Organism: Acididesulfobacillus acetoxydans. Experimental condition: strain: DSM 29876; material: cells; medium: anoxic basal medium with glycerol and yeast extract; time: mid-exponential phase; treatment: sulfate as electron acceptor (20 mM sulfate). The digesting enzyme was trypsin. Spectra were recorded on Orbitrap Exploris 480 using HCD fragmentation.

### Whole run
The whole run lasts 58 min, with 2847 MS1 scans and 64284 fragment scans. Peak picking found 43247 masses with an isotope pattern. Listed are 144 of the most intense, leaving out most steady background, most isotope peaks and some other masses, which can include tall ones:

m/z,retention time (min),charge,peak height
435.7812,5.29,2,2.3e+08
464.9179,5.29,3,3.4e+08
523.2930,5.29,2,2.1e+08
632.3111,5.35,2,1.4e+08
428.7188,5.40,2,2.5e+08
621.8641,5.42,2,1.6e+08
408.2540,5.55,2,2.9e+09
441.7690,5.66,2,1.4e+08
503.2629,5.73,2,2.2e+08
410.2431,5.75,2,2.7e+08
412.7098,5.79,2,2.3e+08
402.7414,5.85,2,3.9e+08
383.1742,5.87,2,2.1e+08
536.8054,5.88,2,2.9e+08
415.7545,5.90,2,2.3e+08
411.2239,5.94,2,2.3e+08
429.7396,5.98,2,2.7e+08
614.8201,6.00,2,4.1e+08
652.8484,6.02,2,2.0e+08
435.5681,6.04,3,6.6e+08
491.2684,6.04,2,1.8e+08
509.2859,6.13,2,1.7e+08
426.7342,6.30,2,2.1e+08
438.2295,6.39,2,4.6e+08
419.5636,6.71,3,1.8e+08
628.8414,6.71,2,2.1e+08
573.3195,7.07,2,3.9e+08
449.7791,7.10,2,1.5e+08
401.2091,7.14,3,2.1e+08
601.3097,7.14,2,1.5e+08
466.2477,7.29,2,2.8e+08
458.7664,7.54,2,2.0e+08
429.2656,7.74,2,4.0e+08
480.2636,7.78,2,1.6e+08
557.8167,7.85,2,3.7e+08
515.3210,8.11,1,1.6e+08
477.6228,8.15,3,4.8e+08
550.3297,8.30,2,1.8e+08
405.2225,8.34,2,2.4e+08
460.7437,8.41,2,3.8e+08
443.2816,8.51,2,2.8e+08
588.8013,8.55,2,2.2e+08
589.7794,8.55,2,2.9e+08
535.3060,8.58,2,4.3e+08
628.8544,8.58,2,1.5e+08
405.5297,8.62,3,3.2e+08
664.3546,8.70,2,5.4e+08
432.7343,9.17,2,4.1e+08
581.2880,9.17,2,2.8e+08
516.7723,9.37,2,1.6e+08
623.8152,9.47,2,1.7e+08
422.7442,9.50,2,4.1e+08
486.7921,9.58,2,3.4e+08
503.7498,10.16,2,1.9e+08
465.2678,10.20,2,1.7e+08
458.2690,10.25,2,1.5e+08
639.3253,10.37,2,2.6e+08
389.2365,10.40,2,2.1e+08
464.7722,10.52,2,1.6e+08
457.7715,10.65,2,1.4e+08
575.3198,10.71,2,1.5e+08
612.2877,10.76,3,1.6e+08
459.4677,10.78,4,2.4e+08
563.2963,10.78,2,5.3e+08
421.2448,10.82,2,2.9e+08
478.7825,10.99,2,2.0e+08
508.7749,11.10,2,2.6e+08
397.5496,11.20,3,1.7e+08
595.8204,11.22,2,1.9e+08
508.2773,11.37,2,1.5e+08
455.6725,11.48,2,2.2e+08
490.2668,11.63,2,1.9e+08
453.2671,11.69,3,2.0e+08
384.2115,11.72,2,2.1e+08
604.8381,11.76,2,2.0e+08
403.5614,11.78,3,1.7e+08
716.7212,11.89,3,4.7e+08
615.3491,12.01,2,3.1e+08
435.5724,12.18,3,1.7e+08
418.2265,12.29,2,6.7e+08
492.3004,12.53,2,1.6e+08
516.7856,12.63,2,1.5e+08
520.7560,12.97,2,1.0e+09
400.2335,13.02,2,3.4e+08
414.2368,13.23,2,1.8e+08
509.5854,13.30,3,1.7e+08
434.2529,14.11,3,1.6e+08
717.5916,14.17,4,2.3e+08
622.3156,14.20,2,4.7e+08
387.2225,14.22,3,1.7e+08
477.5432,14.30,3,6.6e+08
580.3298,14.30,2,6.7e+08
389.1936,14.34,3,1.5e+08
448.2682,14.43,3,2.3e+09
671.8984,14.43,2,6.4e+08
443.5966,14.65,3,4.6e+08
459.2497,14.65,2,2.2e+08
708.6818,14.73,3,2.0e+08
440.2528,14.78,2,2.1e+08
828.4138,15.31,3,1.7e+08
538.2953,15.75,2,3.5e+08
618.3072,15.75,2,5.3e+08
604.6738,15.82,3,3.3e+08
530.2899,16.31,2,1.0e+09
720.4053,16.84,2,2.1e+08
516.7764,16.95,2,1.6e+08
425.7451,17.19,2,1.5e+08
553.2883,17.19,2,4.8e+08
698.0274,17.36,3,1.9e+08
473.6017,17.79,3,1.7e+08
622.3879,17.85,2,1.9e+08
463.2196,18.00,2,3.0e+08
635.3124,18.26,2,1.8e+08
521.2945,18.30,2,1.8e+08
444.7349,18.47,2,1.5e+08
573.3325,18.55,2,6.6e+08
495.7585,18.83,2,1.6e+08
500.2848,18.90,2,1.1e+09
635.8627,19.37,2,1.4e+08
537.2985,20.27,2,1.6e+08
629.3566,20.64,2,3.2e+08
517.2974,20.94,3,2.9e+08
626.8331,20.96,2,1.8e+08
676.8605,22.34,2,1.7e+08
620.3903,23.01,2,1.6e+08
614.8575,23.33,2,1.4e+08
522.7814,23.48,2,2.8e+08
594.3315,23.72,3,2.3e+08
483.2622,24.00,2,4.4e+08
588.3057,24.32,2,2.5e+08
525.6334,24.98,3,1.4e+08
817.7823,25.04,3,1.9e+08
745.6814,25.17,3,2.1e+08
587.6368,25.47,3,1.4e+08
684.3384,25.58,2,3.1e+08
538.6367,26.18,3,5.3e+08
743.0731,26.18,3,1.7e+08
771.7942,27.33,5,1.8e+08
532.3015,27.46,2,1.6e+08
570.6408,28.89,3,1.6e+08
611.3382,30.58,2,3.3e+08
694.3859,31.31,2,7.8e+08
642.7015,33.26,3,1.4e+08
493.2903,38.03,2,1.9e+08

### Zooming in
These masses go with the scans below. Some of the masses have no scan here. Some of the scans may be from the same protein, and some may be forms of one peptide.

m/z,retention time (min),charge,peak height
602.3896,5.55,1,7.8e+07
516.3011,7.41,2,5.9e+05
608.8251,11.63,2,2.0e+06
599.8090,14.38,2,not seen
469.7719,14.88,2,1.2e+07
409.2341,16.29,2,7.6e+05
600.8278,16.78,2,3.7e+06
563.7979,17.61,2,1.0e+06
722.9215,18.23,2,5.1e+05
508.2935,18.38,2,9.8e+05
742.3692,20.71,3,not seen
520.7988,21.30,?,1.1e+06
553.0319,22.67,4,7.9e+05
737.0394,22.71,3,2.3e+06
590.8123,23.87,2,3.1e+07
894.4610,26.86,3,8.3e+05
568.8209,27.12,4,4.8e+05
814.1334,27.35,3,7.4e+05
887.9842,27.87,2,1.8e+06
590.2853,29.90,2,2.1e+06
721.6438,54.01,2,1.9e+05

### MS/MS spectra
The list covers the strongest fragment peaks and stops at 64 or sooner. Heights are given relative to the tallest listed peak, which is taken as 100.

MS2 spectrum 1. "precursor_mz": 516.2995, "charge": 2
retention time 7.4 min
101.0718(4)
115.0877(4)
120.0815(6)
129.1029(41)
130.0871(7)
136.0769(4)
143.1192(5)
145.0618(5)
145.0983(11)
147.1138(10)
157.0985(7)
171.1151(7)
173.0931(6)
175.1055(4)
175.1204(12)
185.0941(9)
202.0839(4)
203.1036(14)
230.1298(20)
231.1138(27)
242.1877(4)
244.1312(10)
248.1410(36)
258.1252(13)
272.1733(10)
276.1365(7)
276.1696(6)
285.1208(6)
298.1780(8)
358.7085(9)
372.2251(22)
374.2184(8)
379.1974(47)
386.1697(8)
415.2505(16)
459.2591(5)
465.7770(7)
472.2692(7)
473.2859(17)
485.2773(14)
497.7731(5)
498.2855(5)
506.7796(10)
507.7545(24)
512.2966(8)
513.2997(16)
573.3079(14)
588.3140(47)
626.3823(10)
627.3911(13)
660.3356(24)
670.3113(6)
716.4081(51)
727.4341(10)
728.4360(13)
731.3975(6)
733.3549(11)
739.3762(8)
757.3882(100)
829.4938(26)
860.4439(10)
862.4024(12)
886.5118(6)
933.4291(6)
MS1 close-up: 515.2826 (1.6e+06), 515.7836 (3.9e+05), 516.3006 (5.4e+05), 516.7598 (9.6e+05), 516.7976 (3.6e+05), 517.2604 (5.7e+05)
Top hit: TTIKDVAQR
Posterior probability: 99%
Runners-up: none
Source protein: LacI-type HTH domain protein (DEACI_0205, A0A8S0WQW6)
Identified fragments: 175.1204 -> y_1, 374.2184 -> y_3, 473.2859 -> y_4, 588.3140 -> y_5, 716.4081 -> y_6, 358.7085 -> y_6(2+), 829.4938 -> y_7, 415.2505 -> y_7(2+), 465.7770 -> y_8(2+), 203.1036 -> b_2, 185.0941 -> b_2-18, 298.1780 -> b_3-18, 101.0718 -> Q immonium
Probably co-isolated: QFPSGGSPQK [z=2] - 147.1138 -> y_1, 276.1365 -> b_2, 372.2251 -> y_3, 459.2591 -> y_4, 660.3356 -> y_7, 757.3882 -> y_8

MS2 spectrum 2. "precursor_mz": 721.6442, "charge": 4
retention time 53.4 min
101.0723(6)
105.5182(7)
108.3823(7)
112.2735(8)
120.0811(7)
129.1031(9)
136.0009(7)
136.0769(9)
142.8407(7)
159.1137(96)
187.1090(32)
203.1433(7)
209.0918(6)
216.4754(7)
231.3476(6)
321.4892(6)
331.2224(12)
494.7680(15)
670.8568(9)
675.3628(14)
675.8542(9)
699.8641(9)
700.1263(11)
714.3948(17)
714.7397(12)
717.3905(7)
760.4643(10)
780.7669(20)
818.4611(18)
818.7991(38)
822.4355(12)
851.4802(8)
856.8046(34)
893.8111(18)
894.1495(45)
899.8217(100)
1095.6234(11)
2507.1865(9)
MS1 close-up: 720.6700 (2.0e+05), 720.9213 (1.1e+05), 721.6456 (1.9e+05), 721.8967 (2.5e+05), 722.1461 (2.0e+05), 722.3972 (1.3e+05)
Top hit: no reliable match

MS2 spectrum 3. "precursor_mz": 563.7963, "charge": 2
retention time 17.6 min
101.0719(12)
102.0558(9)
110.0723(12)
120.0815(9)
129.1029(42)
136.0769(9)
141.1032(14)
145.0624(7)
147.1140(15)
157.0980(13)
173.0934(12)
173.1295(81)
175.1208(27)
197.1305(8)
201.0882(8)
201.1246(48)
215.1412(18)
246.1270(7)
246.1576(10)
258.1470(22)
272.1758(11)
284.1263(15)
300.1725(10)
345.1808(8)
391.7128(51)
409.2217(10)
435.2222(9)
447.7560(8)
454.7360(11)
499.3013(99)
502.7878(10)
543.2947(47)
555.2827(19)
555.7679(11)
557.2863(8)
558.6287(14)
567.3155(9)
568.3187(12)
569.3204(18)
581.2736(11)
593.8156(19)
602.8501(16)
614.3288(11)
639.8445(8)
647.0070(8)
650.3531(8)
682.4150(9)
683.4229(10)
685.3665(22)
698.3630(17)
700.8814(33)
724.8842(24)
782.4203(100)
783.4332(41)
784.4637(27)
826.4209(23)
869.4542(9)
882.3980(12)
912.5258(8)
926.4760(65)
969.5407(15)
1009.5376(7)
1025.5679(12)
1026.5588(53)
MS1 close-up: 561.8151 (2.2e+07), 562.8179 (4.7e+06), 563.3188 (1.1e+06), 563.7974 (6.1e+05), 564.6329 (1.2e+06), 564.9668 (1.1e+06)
Top hit: SLGSPADPLNR
Posterior probability: 99%
Runners-up: none
Source protein: Cytochrome b6 (DEACI_0393, A0A8S0X3C9)
Identified fragments: 175.1208 -> y_1, 499.3013 -> y_4, 614.3288 -> y_5, 685.3665 -> y_6, 782.4203 -> y_7, 391.7128 -> y_7(2+), 869.4542 -> y_8, 926.4760 -> y_9, 201.1246 -> b_2, 258.1470 -> b_3, 345.1808 -> b_4, 454.7360 -> y_9-18(2+), 173.1295 -> a_2, 555.2827 -> precursor-17(2+), 145.0624 -> internal GS, 284.1263 -> internal PAD

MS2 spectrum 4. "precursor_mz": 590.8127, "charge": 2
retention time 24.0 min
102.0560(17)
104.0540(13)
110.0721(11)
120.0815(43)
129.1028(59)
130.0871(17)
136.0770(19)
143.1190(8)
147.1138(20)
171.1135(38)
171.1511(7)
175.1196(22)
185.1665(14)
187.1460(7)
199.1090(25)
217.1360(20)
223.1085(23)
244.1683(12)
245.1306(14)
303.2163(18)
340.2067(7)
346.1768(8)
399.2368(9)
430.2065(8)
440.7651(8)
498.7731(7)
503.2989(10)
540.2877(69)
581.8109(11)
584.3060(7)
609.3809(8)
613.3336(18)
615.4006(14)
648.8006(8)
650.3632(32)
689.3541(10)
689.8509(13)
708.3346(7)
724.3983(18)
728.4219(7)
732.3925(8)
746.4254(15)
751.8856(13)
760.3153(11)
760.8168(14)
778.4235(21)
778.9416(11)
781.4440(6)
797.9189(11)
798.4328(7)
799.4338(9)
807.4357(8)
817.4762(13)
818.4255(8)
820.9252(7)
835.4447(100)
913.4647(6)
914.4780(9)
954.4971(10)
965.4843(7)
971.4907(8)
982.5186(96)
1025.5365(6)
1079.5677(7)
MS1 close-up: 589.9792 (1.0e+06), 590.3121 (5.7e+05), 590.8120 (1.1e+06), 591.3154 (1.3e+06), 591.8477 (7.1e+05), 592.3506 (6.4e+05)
Top hit: TPFGQFQTVR
Posterior probability: 99%
Runners-up: none
Source protein: Chaperone protein DnaJ (dnaJ, A0A8S0X2P3)
Identified fragments: 175.1196 -> y_1, 503.2989 -> y_4, 650.3632 -> y_5, 778.4235 -> y_6, 835.4447 -> y_7, 982.5186 -> y_8, 1079.5677 -> y_9, 540.2877 -> y_9(2+), 199.1090 -> b_2, 346.1768 -> b_3, 818.4255 -> y_7-17, 965.4843 -> y_8-17, 171.1135 -> a_2, 581.8109 -> precursor-18(2+), 217.1360 -> internal PF-28, 245.1306 -> internal PF, 120.0815 -> F immonium

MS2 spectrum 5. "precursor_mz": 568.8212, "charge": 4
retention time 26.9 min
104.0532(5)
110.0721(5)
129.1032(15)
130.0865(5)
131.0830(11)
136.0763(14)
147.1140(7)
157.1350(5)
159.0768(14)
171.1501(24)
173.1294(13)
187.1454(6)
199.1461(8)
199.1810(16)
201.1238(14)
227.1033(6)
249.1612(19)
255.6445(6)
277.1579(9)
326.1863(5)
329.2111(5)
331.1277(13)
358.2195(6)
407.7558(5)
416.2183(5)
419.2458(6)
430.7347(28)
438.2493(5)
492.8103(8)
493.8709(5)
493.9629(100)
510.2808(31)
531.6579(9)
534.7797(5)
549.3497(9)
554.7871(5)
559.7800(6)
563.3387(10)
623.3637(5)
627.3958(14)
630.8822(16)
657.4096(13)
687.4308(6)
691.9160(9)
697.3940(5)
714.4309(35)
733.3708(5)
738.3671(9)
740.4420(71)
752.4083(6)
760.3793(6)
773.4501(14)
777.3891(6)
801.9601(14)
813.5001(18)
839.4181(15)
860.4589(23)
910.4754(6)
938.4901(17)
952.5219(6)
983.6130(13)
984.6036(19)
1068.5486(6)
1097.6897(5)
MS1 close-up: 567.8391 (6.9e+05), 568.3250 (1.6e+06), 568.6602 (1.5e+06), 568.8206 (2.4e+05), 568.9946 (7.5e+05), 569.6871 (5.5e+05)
Top hit: VVPAIHPYLTLGTGTEIPHTR
Posterior probability: 90%
Runners-up: none
Source protein: Peptidase M20 domain-containing protein 2 (DEACI_0856, A0A8S0WLV0)
Identified fragments: 510.2808 -> y_4, 255.6445 -> y_4(2+), 623.3637 -> y_5, 752.4083 -> y_6, 910.4754 -> y_8, 1068.5486 -> y_10, 534.7797 -> y_10(2+), 199.1461 -> b_2, 714.4309 -> b_7, 171.1501 -> a_2, 110.0721 -> H immonium, 136.0763 -> Y immonium

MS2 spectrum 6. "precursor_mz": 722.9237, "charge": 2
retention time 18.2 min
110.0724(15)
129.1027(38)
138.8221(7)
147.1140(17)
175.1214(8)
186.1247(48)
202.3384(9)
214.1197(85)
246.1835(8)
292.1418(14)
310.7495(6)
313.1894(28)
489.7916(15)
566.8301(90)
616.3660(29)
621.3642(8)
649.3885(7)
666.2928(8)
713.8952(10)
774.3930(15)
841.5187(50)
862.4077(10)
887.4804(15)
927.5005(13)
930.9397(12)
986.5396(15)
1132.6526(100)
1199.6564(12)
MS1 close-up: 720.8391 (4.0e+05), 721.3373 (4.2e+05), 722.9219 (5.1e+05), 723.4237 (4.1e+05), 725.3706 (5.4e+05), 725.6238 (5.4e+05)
Top hit: NVVPGHPNASLLVK
Posterior probability: 90%
Runners-up: none
Source protein: Cytochrome b6 (DEACI_0393, A0A8S0X3C9)
Identified fragments: 147.1140 -> y_1, 246.1835 -> y_2, 841.5187 -> y_8, 489.7916 -> y_9(2+), 1132.6526 -> y_11, 566.8301 -> y_11(2+), 616.3660 -> y_12(2+), 214.1197 -> b_2, 313.1894 -> b_3, 1199.6564 -> b_12, 129.1027 -> y_1-18, 186.1247 -> a_2, 292.1418 -> internal PGH, 110.0724 -> H immonium

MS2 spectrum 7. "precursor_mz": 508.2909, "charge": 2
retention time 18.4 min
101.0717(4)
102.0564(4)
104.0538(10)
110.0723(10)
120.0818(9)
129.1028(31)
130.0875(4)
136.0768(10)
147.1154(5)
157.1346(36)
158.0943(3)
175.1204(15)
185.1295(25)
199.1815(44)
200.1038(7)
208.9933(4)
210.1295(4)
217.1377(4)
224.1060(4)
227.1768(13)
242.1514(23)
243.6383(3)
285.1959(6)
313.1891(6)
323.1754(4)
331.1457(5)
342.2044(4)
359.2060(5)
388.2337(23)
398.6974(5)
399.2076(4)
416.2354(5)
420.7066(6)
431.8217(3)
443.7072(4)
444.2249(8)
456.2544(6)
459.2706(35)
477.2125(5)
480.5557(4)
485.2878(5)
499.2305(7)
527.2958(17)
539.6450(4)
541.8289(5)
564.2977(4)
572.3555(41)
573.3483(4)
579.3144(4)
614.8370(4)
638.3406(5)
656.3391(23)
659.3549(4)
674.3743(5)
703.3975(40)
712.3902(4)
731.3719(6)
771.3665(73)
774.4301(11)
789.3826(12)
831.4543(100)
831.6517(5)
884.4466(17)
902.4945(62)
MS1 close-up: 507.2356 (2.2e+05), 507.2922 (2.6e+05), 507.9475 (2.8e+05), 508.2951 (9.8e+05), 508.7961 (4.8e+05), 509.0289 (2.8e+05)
Top hit: IAGAMLAGGVR
Posterior probability: 99%
Runners-up: none
Source protein: Alanine racemase (DEACI_0852, A0A8S0X3L7)
Identified fragments: 175.1204 -> y_1, 388.2337 -> y_4, 459.2706 -> y_5, 572.3555 -> y_6, 703.3975 -> y_7, 774.4301 -> y_8, 831.4543 -> y_9, 416.2354 -> y_9(2+), 902.4945 -> y_10, 185.1295 -> b_2, 242.1514 -> b_3, 313.1891 -> b_4, 158.0943 -> y_1-17, 157.1346 -> a_2, 285.1959 -> a_4, 200.1038 -> internal AGA, 331.1457 -> internal AGAM, 104.0538 -> M immonium

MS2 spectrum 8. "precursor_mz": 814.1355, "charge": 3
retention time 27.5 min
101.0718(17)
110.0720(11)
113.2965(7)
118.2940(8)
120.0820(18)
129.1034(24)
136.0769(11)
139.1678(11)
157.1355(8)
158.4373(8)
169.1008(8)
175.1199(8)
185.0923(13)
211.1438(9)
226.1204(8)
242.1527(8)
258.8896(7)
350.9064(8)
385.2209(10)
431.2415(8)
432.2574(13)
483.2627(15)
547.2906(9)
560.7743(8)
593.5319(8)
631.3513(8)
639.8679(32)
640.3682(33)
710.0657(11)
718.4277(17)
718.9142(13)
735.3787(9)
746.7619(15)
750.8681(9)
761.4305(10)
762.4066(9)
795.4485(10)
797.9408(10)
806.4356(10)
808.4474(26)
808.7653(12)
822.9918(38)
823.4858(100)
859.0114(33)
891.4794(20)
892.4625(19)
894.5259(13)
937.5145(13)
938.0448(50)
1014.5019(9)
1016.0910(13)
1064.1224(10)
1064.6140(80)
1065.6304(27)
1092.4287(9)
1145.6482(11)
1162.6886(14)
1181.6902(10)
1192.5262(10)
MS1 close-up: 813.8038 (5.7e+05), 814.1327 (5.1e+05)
Top hit: none found

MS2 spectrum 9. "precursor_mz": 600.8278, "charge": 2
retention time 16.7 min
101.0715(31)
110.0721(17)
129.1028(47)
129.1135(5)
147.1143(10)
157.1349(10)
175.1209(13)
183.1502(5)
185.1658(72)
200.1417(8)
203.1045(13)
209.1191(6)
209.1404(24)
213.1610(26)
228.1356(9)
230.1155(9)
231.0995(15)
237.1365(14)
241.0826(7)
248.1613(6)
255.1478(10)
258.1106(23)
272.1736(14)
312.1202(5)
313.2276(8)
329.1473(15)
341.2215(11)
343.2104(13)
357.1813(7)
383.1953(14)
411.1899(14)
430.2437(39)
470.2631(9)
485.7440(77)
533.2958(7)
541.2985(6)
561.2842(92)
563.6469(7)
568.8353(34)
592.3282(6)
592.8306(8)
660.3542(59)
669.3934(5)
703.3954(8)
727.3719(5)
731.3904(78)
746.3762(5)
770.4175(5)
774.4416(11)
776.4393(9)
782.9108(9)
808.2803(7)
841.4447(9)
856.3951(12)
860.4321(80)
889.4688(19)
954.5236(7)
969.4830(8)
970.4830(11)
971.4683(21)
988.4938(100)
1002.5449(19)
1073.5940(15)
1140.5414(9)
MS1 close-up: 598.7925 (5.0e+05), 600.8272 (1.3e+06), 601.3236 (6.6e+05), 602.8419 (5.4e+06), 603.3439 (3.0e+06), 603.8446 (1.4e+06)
Top hit: LVQEAVMSAPR
Posterior probability: 99%
Runners-up: none
Source protein: Methyltransferase (DEACI_1278, A0A8S0Y2C6)
Identified fragments: 175.1209 -> y_1, 272.1736 -> y_2, 343.2104 -> y_3, 430.2437 -> y_4, 561.2842 -> y_5, 660.3542 -> y_6, 731.3904 -> y_7, 860.4321 -> y_8, 988.4938 -> y_9, 213.1610 -> b_2, 341.2215 -> b_3, 470.2631 -> b_4, 541.2985 -> b_5, 255.1478 -> y_2-17, 970.4830 -> y_9-18, 971.4683 -> y_9-17, 485.7440 -> y_9-18(2+), 185.1658 -> a_2, 313.2276 -> a_3, 200.1417 -> internal VQ-28, 228.1356 -> internal VQ, 230.1155 -> internal QE-28, 258.1106 -> internal QE, 329.1473 -> internal QEA, 357.1813 -> internal VQE, 101.0715 -> Q immonium, 129.1135 -> R immonium

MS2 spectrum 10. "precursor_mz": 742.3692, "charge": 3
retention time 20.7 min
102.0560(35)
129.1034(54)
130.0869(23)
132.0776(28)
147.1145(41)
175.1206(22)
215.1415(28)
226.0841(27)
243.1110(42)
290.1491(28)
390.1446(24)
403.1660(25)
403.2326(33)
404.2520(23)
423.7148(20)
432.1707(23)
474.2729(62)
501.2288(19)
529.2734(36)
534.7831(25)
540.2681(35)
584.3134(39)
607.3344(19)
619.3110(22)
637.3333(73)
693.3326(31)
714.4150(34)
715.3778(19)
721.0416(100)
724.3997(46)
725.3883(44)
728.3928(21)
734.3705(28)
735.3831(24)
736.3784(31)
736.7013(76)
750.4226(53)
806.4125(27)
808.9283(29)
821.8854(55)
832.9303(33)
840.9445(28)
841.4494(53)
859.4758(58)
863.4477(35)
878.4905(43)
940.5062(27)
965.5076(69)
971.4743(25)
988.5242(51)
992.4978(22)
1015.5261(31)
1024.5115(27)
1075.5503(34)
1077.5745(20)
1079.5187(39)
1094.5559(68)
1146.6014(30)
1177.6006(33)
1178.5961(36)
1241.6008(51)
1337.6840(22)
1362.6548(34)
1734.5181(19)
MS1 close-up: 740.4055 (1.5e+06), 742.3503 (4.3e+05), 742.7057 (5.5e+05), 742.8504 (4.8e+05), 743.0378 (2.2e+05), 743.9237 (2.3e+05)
Top hit: ELLREFAESASEQQQM(ox)GKK
Posterior probability: 99%
Runners-up: none
Source protein: Chaperone protein DnaJ (dnaJ, A0A8S0X2P3)
Identified fragments: 147.1145 -> y_1, 607.3344 -> y_5, 735.3831 -> y_6, 863.4477 -> y_7, 992.4978 -> y_8, 1079.5187 -> y_9, 540.2681 -> y_9(2+), 619.3110 -> y_11(2+), 859.4758 -> b_7, 988.5242 -> b_8, 1075.5503 -> b_9, 1146.6014 -> b_10, 1362.6548 -> b_12, 129.1034 -> y_1-18, 130.0869 -> y_1-17, 423.7148 -> y_7-17(2+), 1015.5261 -> y_9-64, 841.4494 -> b_7-18, 971.4743 -> b_8-17, 529.2734 -> b_9-18(2+), 102.0560 -> a_1, 215.1415 -> a_2, 721.0416 -> precursor-64(3+), 736.3784 -> precursor-18(3+), 736.7013 -> precursor-17(3+)
Probably co-isolated: NQM(ox)ESQLYALDR [z=2] - 175.1206 -> y_1, 243.1110 -> b_2, 290.1491 -> y_2, 403.2326 -> y_3, 474.2729 -> y_4, 637.3333 -> y_5, 750.4226 -> y_6, 1094.5559 -> y_9, 1241.6008 -> y_10

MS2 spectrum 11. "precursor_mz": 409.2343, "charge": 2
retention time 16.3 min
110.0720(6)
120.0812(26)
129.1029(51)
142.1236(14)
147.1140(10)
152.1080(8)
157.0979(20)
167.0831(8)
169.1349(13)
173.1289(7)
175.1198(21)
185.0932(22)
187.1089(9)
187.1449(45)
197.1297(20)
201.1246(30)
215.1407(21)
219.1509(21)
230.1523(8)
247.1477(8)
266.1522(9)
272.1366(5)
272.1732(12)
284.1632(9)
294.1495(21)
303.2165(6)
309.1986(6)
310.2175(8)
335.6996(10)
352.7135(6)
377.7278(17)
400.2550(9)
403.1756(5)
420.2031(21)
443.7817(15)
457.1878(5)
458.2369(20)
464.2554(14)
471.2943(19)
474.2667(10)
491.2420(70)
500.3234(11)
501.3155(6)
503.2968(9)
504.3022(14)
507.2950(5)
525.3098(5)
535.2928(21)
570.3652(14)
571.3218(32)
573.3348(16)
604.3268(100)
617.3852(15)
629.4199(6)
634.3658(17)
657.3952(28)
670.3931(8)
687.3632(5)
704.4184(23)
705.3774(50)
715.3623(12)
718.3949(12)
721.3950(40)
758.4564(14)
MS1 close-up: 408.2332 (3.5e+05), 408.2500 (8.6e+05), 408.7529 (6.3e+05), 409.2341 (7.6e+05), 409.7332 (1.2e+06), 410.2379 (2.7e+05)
Top hit: VFLGEPR
Posterior probability: 90%
Runners-up: none
Source protein: Alanine racemase (DEACI_0852, A0A8S0X3L7)
Identified fragments: 175.1198 -> y_1, 272.1732 -> y_2, 458.2369 -> y_4, 571.3218 -> y_5, 718.3949 -> y_6, 247.1477 -> b_2, 219.1509 -> a_2, 120.0812 -> F immonium

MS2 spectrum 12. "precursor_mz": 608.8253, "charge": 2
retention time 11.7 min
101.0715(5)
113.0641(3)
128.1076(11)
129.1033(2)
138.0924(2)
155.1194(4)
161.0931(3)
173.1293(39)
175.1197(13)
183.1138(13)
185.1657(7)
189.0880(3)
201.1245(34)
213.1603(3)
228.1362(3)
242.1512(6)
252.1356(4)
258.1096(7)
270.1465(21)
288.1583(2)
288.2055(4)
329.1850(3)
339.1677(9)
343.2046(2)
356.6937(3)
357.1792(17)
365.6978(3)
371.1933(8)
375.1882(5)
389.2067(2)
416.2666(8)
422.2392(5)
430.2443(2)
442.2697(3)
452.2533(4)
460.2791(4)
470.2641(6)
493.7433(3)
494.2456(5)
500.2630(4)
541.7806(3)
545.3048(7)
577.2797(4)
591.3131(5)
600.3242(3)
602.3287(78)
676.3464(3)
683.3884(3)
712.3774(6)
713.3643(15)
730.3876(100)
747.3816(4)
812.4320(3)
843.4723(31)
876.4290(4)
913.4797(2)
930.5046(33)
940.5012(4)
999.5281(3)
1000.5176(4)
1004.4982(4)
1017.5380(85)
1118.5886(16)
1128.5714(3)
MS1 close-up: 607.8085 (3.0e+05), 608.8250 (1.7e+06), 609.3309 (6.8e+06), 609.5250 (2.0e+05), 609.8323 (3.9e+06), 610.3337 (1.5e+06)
Against scan 9, the neutral mass is about 15.99 Da heavier. The peaks in common include that scan's b_2, b_4, y_1, y_3 and y_4. Shifted by that mass: that scan's y_5 to 577.2797, y_6 to 676.3464, y_7 to 747.3816, y_8 to 876.4290, y_9 to 1004.4982.
Top hit: LVQEAVM(ox)SAPR
Posterior probability: 90%
Runners-up: none
Source protein: Methyltransferase (DEACI_1278, A0A8S0Y2C6)
Identified fragments: 175.1197 -> y_1, 343.2046 -> y_3, 430.2443 -> y_4, 577.2797 -> y_5, 676.3464 -> y_6, 747.3816 -> y_7, 876.4290 -> y_8, 1004.4982 -> y_9, 213.1603 -> b_2, 470.2641 -> b_4, 683.3884 -> y_7-64, 812.4320 -> y_8-64, 493.7433 -> y_9-18(2+), 452.2533 -> b_4-18, 185.1657 -> a_2, 442.2697 -> a_4, 101.0715 -> Q immonium

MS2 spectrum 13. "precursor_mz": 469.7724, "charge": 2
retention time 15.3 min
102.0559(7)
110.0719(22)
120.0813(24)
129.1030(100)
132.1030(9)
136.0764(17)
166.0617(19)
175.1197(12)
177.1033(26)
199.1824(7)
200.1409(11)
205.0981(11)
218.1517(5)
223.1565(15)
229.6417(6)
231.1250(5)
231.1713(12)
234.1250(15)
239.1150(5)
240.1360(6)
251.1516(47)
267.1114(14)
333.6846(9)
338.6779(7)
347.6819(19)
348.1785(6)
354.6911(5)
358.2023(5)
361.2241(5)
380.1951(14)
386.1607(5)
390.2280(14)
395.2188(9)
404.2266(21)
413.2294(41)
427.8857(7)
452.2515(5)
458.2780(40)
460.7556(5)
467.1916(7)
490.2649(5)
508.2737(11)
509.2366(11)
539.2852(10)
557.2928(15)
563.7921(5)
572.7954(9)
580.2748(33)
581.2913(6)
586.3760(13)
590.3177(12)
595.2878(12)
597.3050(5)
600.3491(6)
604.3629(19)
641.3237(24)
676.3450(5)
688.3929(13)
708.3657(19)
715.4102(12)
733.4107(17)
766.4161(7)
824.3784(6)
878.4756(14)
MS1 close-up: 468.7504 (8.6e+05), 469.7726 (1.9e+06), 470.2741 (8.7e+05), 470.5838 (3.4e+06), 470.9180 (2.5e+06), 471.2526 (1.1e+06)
Top hit: no reliable match

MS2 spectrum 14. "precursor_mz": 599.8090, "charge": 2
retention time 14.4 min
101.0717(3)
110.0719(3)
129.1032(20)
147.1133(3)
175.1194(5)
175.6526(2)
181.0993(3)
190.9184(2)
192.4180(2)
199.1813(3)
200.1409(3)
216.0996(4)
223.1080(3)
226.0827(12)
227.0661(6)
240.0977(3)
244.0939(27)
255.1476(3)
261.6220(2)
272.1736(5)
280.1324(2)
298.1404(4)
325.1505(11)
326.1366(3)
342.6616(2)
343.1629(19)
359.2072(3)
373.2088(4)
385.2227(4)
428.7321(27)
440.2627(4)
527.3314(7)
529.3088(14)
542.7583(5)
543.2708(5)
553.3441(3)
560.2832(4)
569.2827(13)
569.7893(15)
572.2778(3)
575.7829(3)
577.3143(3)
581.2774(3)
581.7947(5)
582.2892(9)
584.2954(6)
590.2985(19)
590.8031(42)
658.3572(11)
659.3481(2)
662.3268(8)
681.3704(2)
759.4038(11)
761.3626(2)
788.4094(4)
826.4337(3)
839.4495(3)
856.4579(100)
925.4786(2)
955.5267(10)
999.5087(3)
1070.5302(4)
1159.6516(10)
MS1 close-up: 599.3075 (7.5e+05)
Top hit: QDVPTEGLSPR
Posterior probability: 99%
Runners-up: none
Source protein: Alanine racemase (DEACI_0852, A0A8S0X3L7)
Identified fragments: 175.1194 -> y_1, 272.1736 -> y_2, 359.2072 -> y_3, 529.3088 -> y_5, 658.3572 -> y_6, 759.4038 -> y_7, 856.4579 -> y_8, 428.7321 -> y_8(2+), 955.5267 -> y_9, 244.0939 -> b_2, 343.1629 -> b_3, 255.1476 -> y_2-17, 226.0827 -> b_2-18, 227.0661 -> b_2-17, 325.1505 -> b_3-18, 326.1366 -> b_3-17, 101.0717 -> a_1, 216.0996 -> a_2, 590.8031 -> precursor-18(2+)

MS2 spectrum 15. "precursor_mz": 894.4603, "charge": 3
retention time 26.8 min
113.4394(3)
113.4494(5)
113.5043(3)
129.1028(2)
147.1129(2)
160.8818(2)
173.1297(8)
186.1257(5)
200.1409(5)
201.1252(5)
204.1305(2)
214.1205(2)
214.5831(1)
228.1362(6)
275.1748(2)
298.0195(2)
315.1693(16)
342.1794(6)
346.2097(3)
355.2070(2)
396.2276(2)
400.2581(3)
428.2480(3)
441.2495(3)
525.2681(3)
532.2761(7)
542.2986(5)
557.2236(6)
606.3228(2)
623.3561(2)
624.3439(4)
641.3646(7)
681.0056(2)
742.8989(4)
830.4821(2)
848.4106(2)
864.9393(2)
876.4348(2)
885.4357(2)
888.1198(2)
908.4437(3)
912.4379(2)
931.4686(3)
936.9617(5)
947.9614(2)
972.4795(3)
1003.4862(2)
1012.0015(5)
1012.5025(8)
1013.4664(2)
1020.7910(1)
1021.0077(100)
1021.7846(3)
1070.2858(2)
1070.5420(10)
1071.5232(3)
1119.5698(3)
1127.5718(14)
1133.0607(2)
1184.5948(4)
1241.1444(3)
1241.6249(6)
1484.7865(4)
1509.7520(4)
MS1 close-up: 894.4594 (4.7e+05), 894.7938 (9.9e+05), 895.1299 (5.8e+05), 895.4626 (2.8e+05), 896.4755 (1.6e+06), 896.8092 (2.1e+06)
Top hit: TVNINVPAGSEDGLNLRLNGDGEAGAK
Posterior probability: 99%
Runners-up: none
Source protein: Chaperone protein DnaJ (dnaJ, A0A8S0X2P3)
Identified fragments: 147.1129 -> y_1, 275.1748 -> y_3, 346.2097 -> y_4, 532.2761 -> y_6, 931.4686 -> y_10, 1484.7865 -> y_15, 742.8989 -> y_15(2+), 864.9393 -> y_17(2+), 908.4437 -> y_18(2+), 936.9617 -> y_19(2+), 972.4795 -> y_20(2+), 1021.0077 -> y_21(2+), 1070.5420 -> y_22(2+), 1127.5718 -> y_23(2+), 1241.1444 -> y_25(2+), 201.1252 -> b_2, 315.1693 -> b_3, 428.2480 -> b_4, 542.2986 -> b_5, 641.3646 -> b_6, 129.1028 -> y_1-18, 200.1409 -> y_2-18, 1012.0015 -> y_21-18(2+), 1012.5025 -> y_21-17(2+), 525.2681 -> b_5-17, 623.3561 -> b_6-18, 624.3439 -> b_6-17, 173.1297 -> a_2, 400.2581 -> a_4, 186.1257 -> internal VN-28, 214.1205 -> internal VN, 228.1362 -> internal NI, 342.1794 -> internal NIN, 441.2495 -> internal VNIN, 557.2236 -> internal PAGSED

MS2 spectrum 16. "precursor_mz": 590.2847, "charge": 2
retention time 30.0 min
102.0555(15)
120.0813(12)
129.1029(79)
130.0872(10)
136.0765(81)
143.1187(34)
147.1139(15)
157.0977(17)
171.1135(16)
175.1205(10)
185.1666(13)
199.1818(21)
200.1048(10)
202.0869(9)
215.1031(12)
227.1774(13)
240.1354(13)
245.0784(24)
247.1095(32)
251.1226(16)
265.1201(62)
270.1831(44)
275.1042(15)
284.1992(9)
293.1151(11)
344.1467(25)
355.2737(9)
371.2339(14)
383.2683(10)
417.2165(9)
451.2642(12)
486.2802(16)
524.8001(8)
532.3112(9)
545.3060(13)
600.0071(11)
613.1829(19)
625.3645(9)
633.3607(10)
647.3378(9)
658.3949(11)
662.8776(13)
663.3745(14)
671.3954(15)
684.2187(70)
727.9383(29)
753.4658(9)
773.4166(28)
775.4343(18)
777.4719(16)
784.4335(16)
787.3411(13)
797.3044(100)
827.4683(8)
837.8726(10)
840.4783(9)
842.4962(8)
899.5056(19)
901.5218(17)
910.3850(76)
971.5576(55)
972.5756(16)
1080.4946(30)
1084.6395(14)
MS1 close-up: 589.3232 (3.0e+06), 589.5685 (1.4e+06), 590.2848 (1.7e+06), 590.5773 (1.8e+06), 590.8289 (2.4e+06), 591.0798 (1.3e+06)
Top hit: none found

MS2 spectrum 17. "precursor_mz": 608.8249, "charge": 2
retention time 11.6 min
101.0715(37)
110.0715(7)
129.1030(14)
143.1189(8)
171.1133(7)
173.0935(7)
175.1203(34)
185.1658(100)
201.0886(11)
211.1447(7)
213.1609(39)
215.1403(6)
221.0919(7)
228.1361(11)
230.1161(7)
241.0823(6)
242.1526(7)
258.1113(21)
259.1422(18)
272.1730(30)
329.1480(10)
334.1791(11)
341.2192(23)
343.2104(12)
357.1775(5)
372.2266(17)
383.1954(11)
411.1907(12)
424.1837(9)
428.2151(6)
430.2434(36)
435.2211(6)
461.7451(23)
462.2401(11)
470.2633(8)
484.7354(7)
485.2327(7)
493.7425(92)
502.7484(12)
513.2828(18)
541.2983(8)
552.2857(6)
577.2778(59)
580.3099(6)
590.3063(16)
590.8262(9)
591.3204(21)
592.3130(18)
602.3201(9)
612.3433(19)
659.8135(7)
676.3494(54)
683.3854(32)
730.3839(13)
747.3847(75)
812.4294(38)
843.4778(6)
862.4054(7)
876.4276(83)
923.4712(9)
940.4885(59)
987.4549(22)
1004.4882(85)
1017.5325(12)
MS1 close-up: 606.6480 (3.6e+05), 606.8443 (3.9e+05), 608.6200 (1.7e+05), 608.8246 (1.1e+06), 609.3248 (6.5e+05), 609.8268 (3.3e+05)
Same precursor as scan 12 and at about the same time. Recurring here: that scan's y_1, y_3, y_4, y_5, y_6, y_7, y_8 and y_9.
Top hit: LVQEAVM(ox)SAPR
Posterior probability: 99%
Runners-up: none
Source protein: Methyltransferase (DEACI_1278, A0A8S0Y2C6)
Identified fragments: 175.1203 -> y_1, 272.1730 -> y_2, 343.2104 -> y_3, 430.2434 -> y_4, 577.2778 -> y_5, 676.3494 -> y_6, 747.3847 -> y_7, 876.4276 -> y_8, 1004.4882 -> y_9, 502.7484 -> y_9(2+), 552.2857 -> y_10(2+), 213.1609 -> b_2, 341.2192 -> b_3, 470.2633 -> b_4, 541.2983 -> b_5, 513.2828 -> y_5-64, 683.3854 -> y_7-64, 812.4294 -> y_8-64, 940.4885 -> y_9-64, 987.4549 -> y_9-17, 493.7425 -> y_9-18(2+), 185.1658 -> a_2, 143.1189 -> internal AV-28, 171.1133 -> internal AV, 173.0935 -> internal EA-28, 201.0886 -> internal EA, 228.1361 -> internal VQ, 230.1161 -> internal QE-28, 258.1113 -> internal QE, 329.1480 -> internal QEA, 357.1775 -> internal VQE, 428.2151 -> internal VQEA, 101.0715 -> Q immonium

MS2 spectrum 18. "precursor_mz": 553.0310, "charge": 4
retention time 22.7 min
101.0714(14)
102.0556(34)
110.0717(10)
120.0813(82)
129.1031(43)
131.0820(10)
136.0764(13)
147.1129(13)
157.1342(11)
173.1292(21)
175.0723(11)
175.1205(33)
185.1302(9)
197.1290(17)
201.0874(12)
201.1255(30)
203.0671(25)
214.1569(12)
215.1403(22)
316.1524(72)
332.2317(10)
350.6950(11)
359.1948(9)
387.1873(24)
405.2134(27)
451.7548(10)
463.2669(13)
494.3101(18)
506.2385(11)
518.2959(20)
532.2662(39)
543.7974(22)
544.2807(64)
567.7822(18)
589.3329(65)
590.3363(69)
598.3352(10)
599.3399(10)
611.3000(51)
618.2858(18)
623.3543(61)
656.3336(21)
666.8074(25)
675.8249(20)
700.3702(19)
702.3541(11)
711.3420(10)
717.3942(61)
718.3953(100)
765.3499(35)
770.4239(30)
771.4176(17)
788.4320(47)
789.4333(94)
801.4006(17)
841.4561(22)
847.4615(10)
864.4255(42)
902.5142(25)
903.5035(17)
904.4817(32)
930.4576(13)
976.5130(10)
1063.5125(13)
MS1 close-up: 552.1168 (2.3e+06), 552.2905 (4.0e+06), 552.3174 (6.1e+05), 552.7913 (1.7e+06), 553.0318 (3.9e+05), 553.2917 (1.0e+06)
Compared with scan 10, the neutral mass is about 15.99 Da lighter. Recurring here: scan 10's y_1. Shifted by that mass, divided by the ion's charge: scan 10's y_7 to 847.4615, y_9 to 1063.5125, y_9(2+) to 532.2662.
Top hit: ELLREFAESASEQQQMGKK
Posterior probability: 99%
Runners-up: none
Source protein: Chaperone protein DnaJ (dnaJ, A0A8S0X2P3)
Identified fragments: 147.1129 -> y_1, 332.2317 -> y_3, 463.2669 -> y_4, 847.4615 -> y_7, 1063.5125 -> y_9, 532.2662 -> y_9(2+), 567.7822 -> y_10(2+), 611.3000 -> y_11(2+), 675.8249 -> y_12(2+), 711.3420 -> y_13(2+), 656.3336 -> y_17(3+), 788.4320 -> b_6, 129.1031 -> y_1-18, 702.3541 -> y_6-17, 666.8074 -> y_12-18(2+), 494.3101 -> b_4-18, 623.3543 -> b_5-18, 770.4239 -> b_6-18, 771.4176 -> b_6-17, 841.4561 -> b_7-18, 102.0556 -> a_1, 215.1403 -> a_2, 101.0714 -> Q immonium, 120.0813 -> F immonium
Probably co-isolated: SDLAQALTER [z=2] - 175.1205 -> y_1, 203.0671 -> b_2, 316.1524 -> b_3, 387.1873 -> b_4, 405.2134 -> y_3, 518.2959 -> y_4, 589.3329 -> y_5, 717.3942 -> y_6

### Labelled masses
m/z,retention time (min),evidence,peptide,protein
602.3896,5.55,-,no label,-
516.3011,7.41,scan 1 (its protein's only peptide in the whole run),TTIKDVAQR,LacI-type HTH domain protein (A0A8S0WQW6) (rests on one peptide)
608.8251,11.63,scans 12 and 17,LVQEAVM(ox)SAPR,Methyltransferase (A0A8S0Y2C6)
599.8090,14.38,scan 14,QDVPTEGLSPR,Alanine racemase (A0A8S0X3L7)
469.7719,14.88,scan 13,no label,-
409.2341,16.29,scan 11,VFLGEPR,Alanine racemase (A0A8S0X3L7)
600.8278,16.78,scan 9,LVQEAVMSAPR,Methyltransferase (A0A8S0Y2C6)
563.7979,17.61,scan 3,SLGSPADPLNR,Cytochrome b6 (A0A8S0X3C9)
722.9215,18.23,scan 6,NVVPGHPNASLLVK,Cytochrome b6 (A0A8S0X3C9)
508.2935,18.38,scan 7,IAGAMLAGGVR,Alanine racemase (A0A8S0X3L7)
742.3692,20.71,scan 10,ELLREFAESASEQQQM(ox)GKK,dnaJ
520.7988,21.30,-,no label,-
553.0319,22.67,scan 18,ELLREFAESASEQQQMGKK,dnaJ
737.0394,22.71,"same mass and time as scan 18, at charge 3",ELLREFAESASEQQQMGKK,dnaJ
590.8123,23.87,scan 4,TPFGQFQTVR,dnaJ
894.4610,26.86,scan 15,TVNINVPAGSEDGLNLRLNGDGEAGAK,dnaJ
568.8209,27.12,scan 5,VVPAIHPYLTLGTGTEIPHTR,Peptidase M20 domain-containing protein 2 (A0A8S0WLV0)
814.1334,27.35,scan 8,no label,-
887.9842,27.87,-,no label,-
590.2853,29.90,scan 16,no label,-
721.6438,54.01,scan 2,no label,-

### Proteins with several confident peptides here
- Scans 3 and 6: 2 peptides of Cytochrome b6 (DEACI_0393, A0A8S0X3C9). These scans cover residues 259-269 and 401-414 of its 450 residues.
- Scans 4, 10, 15 and 18: 3 peptides of Chaperone protein DnaJ (dnaJ, A0A8S0X2P3). These scans cover residues 175-184, 214-240 and 342-360 of its 375 residues.
- Scans 7, 11 and 14: 3 peptides of Alanine racemase (DEACI_0852, A0A8S0X3L7). These scans cover residues 37-54 and 291-301 of its 354 residues.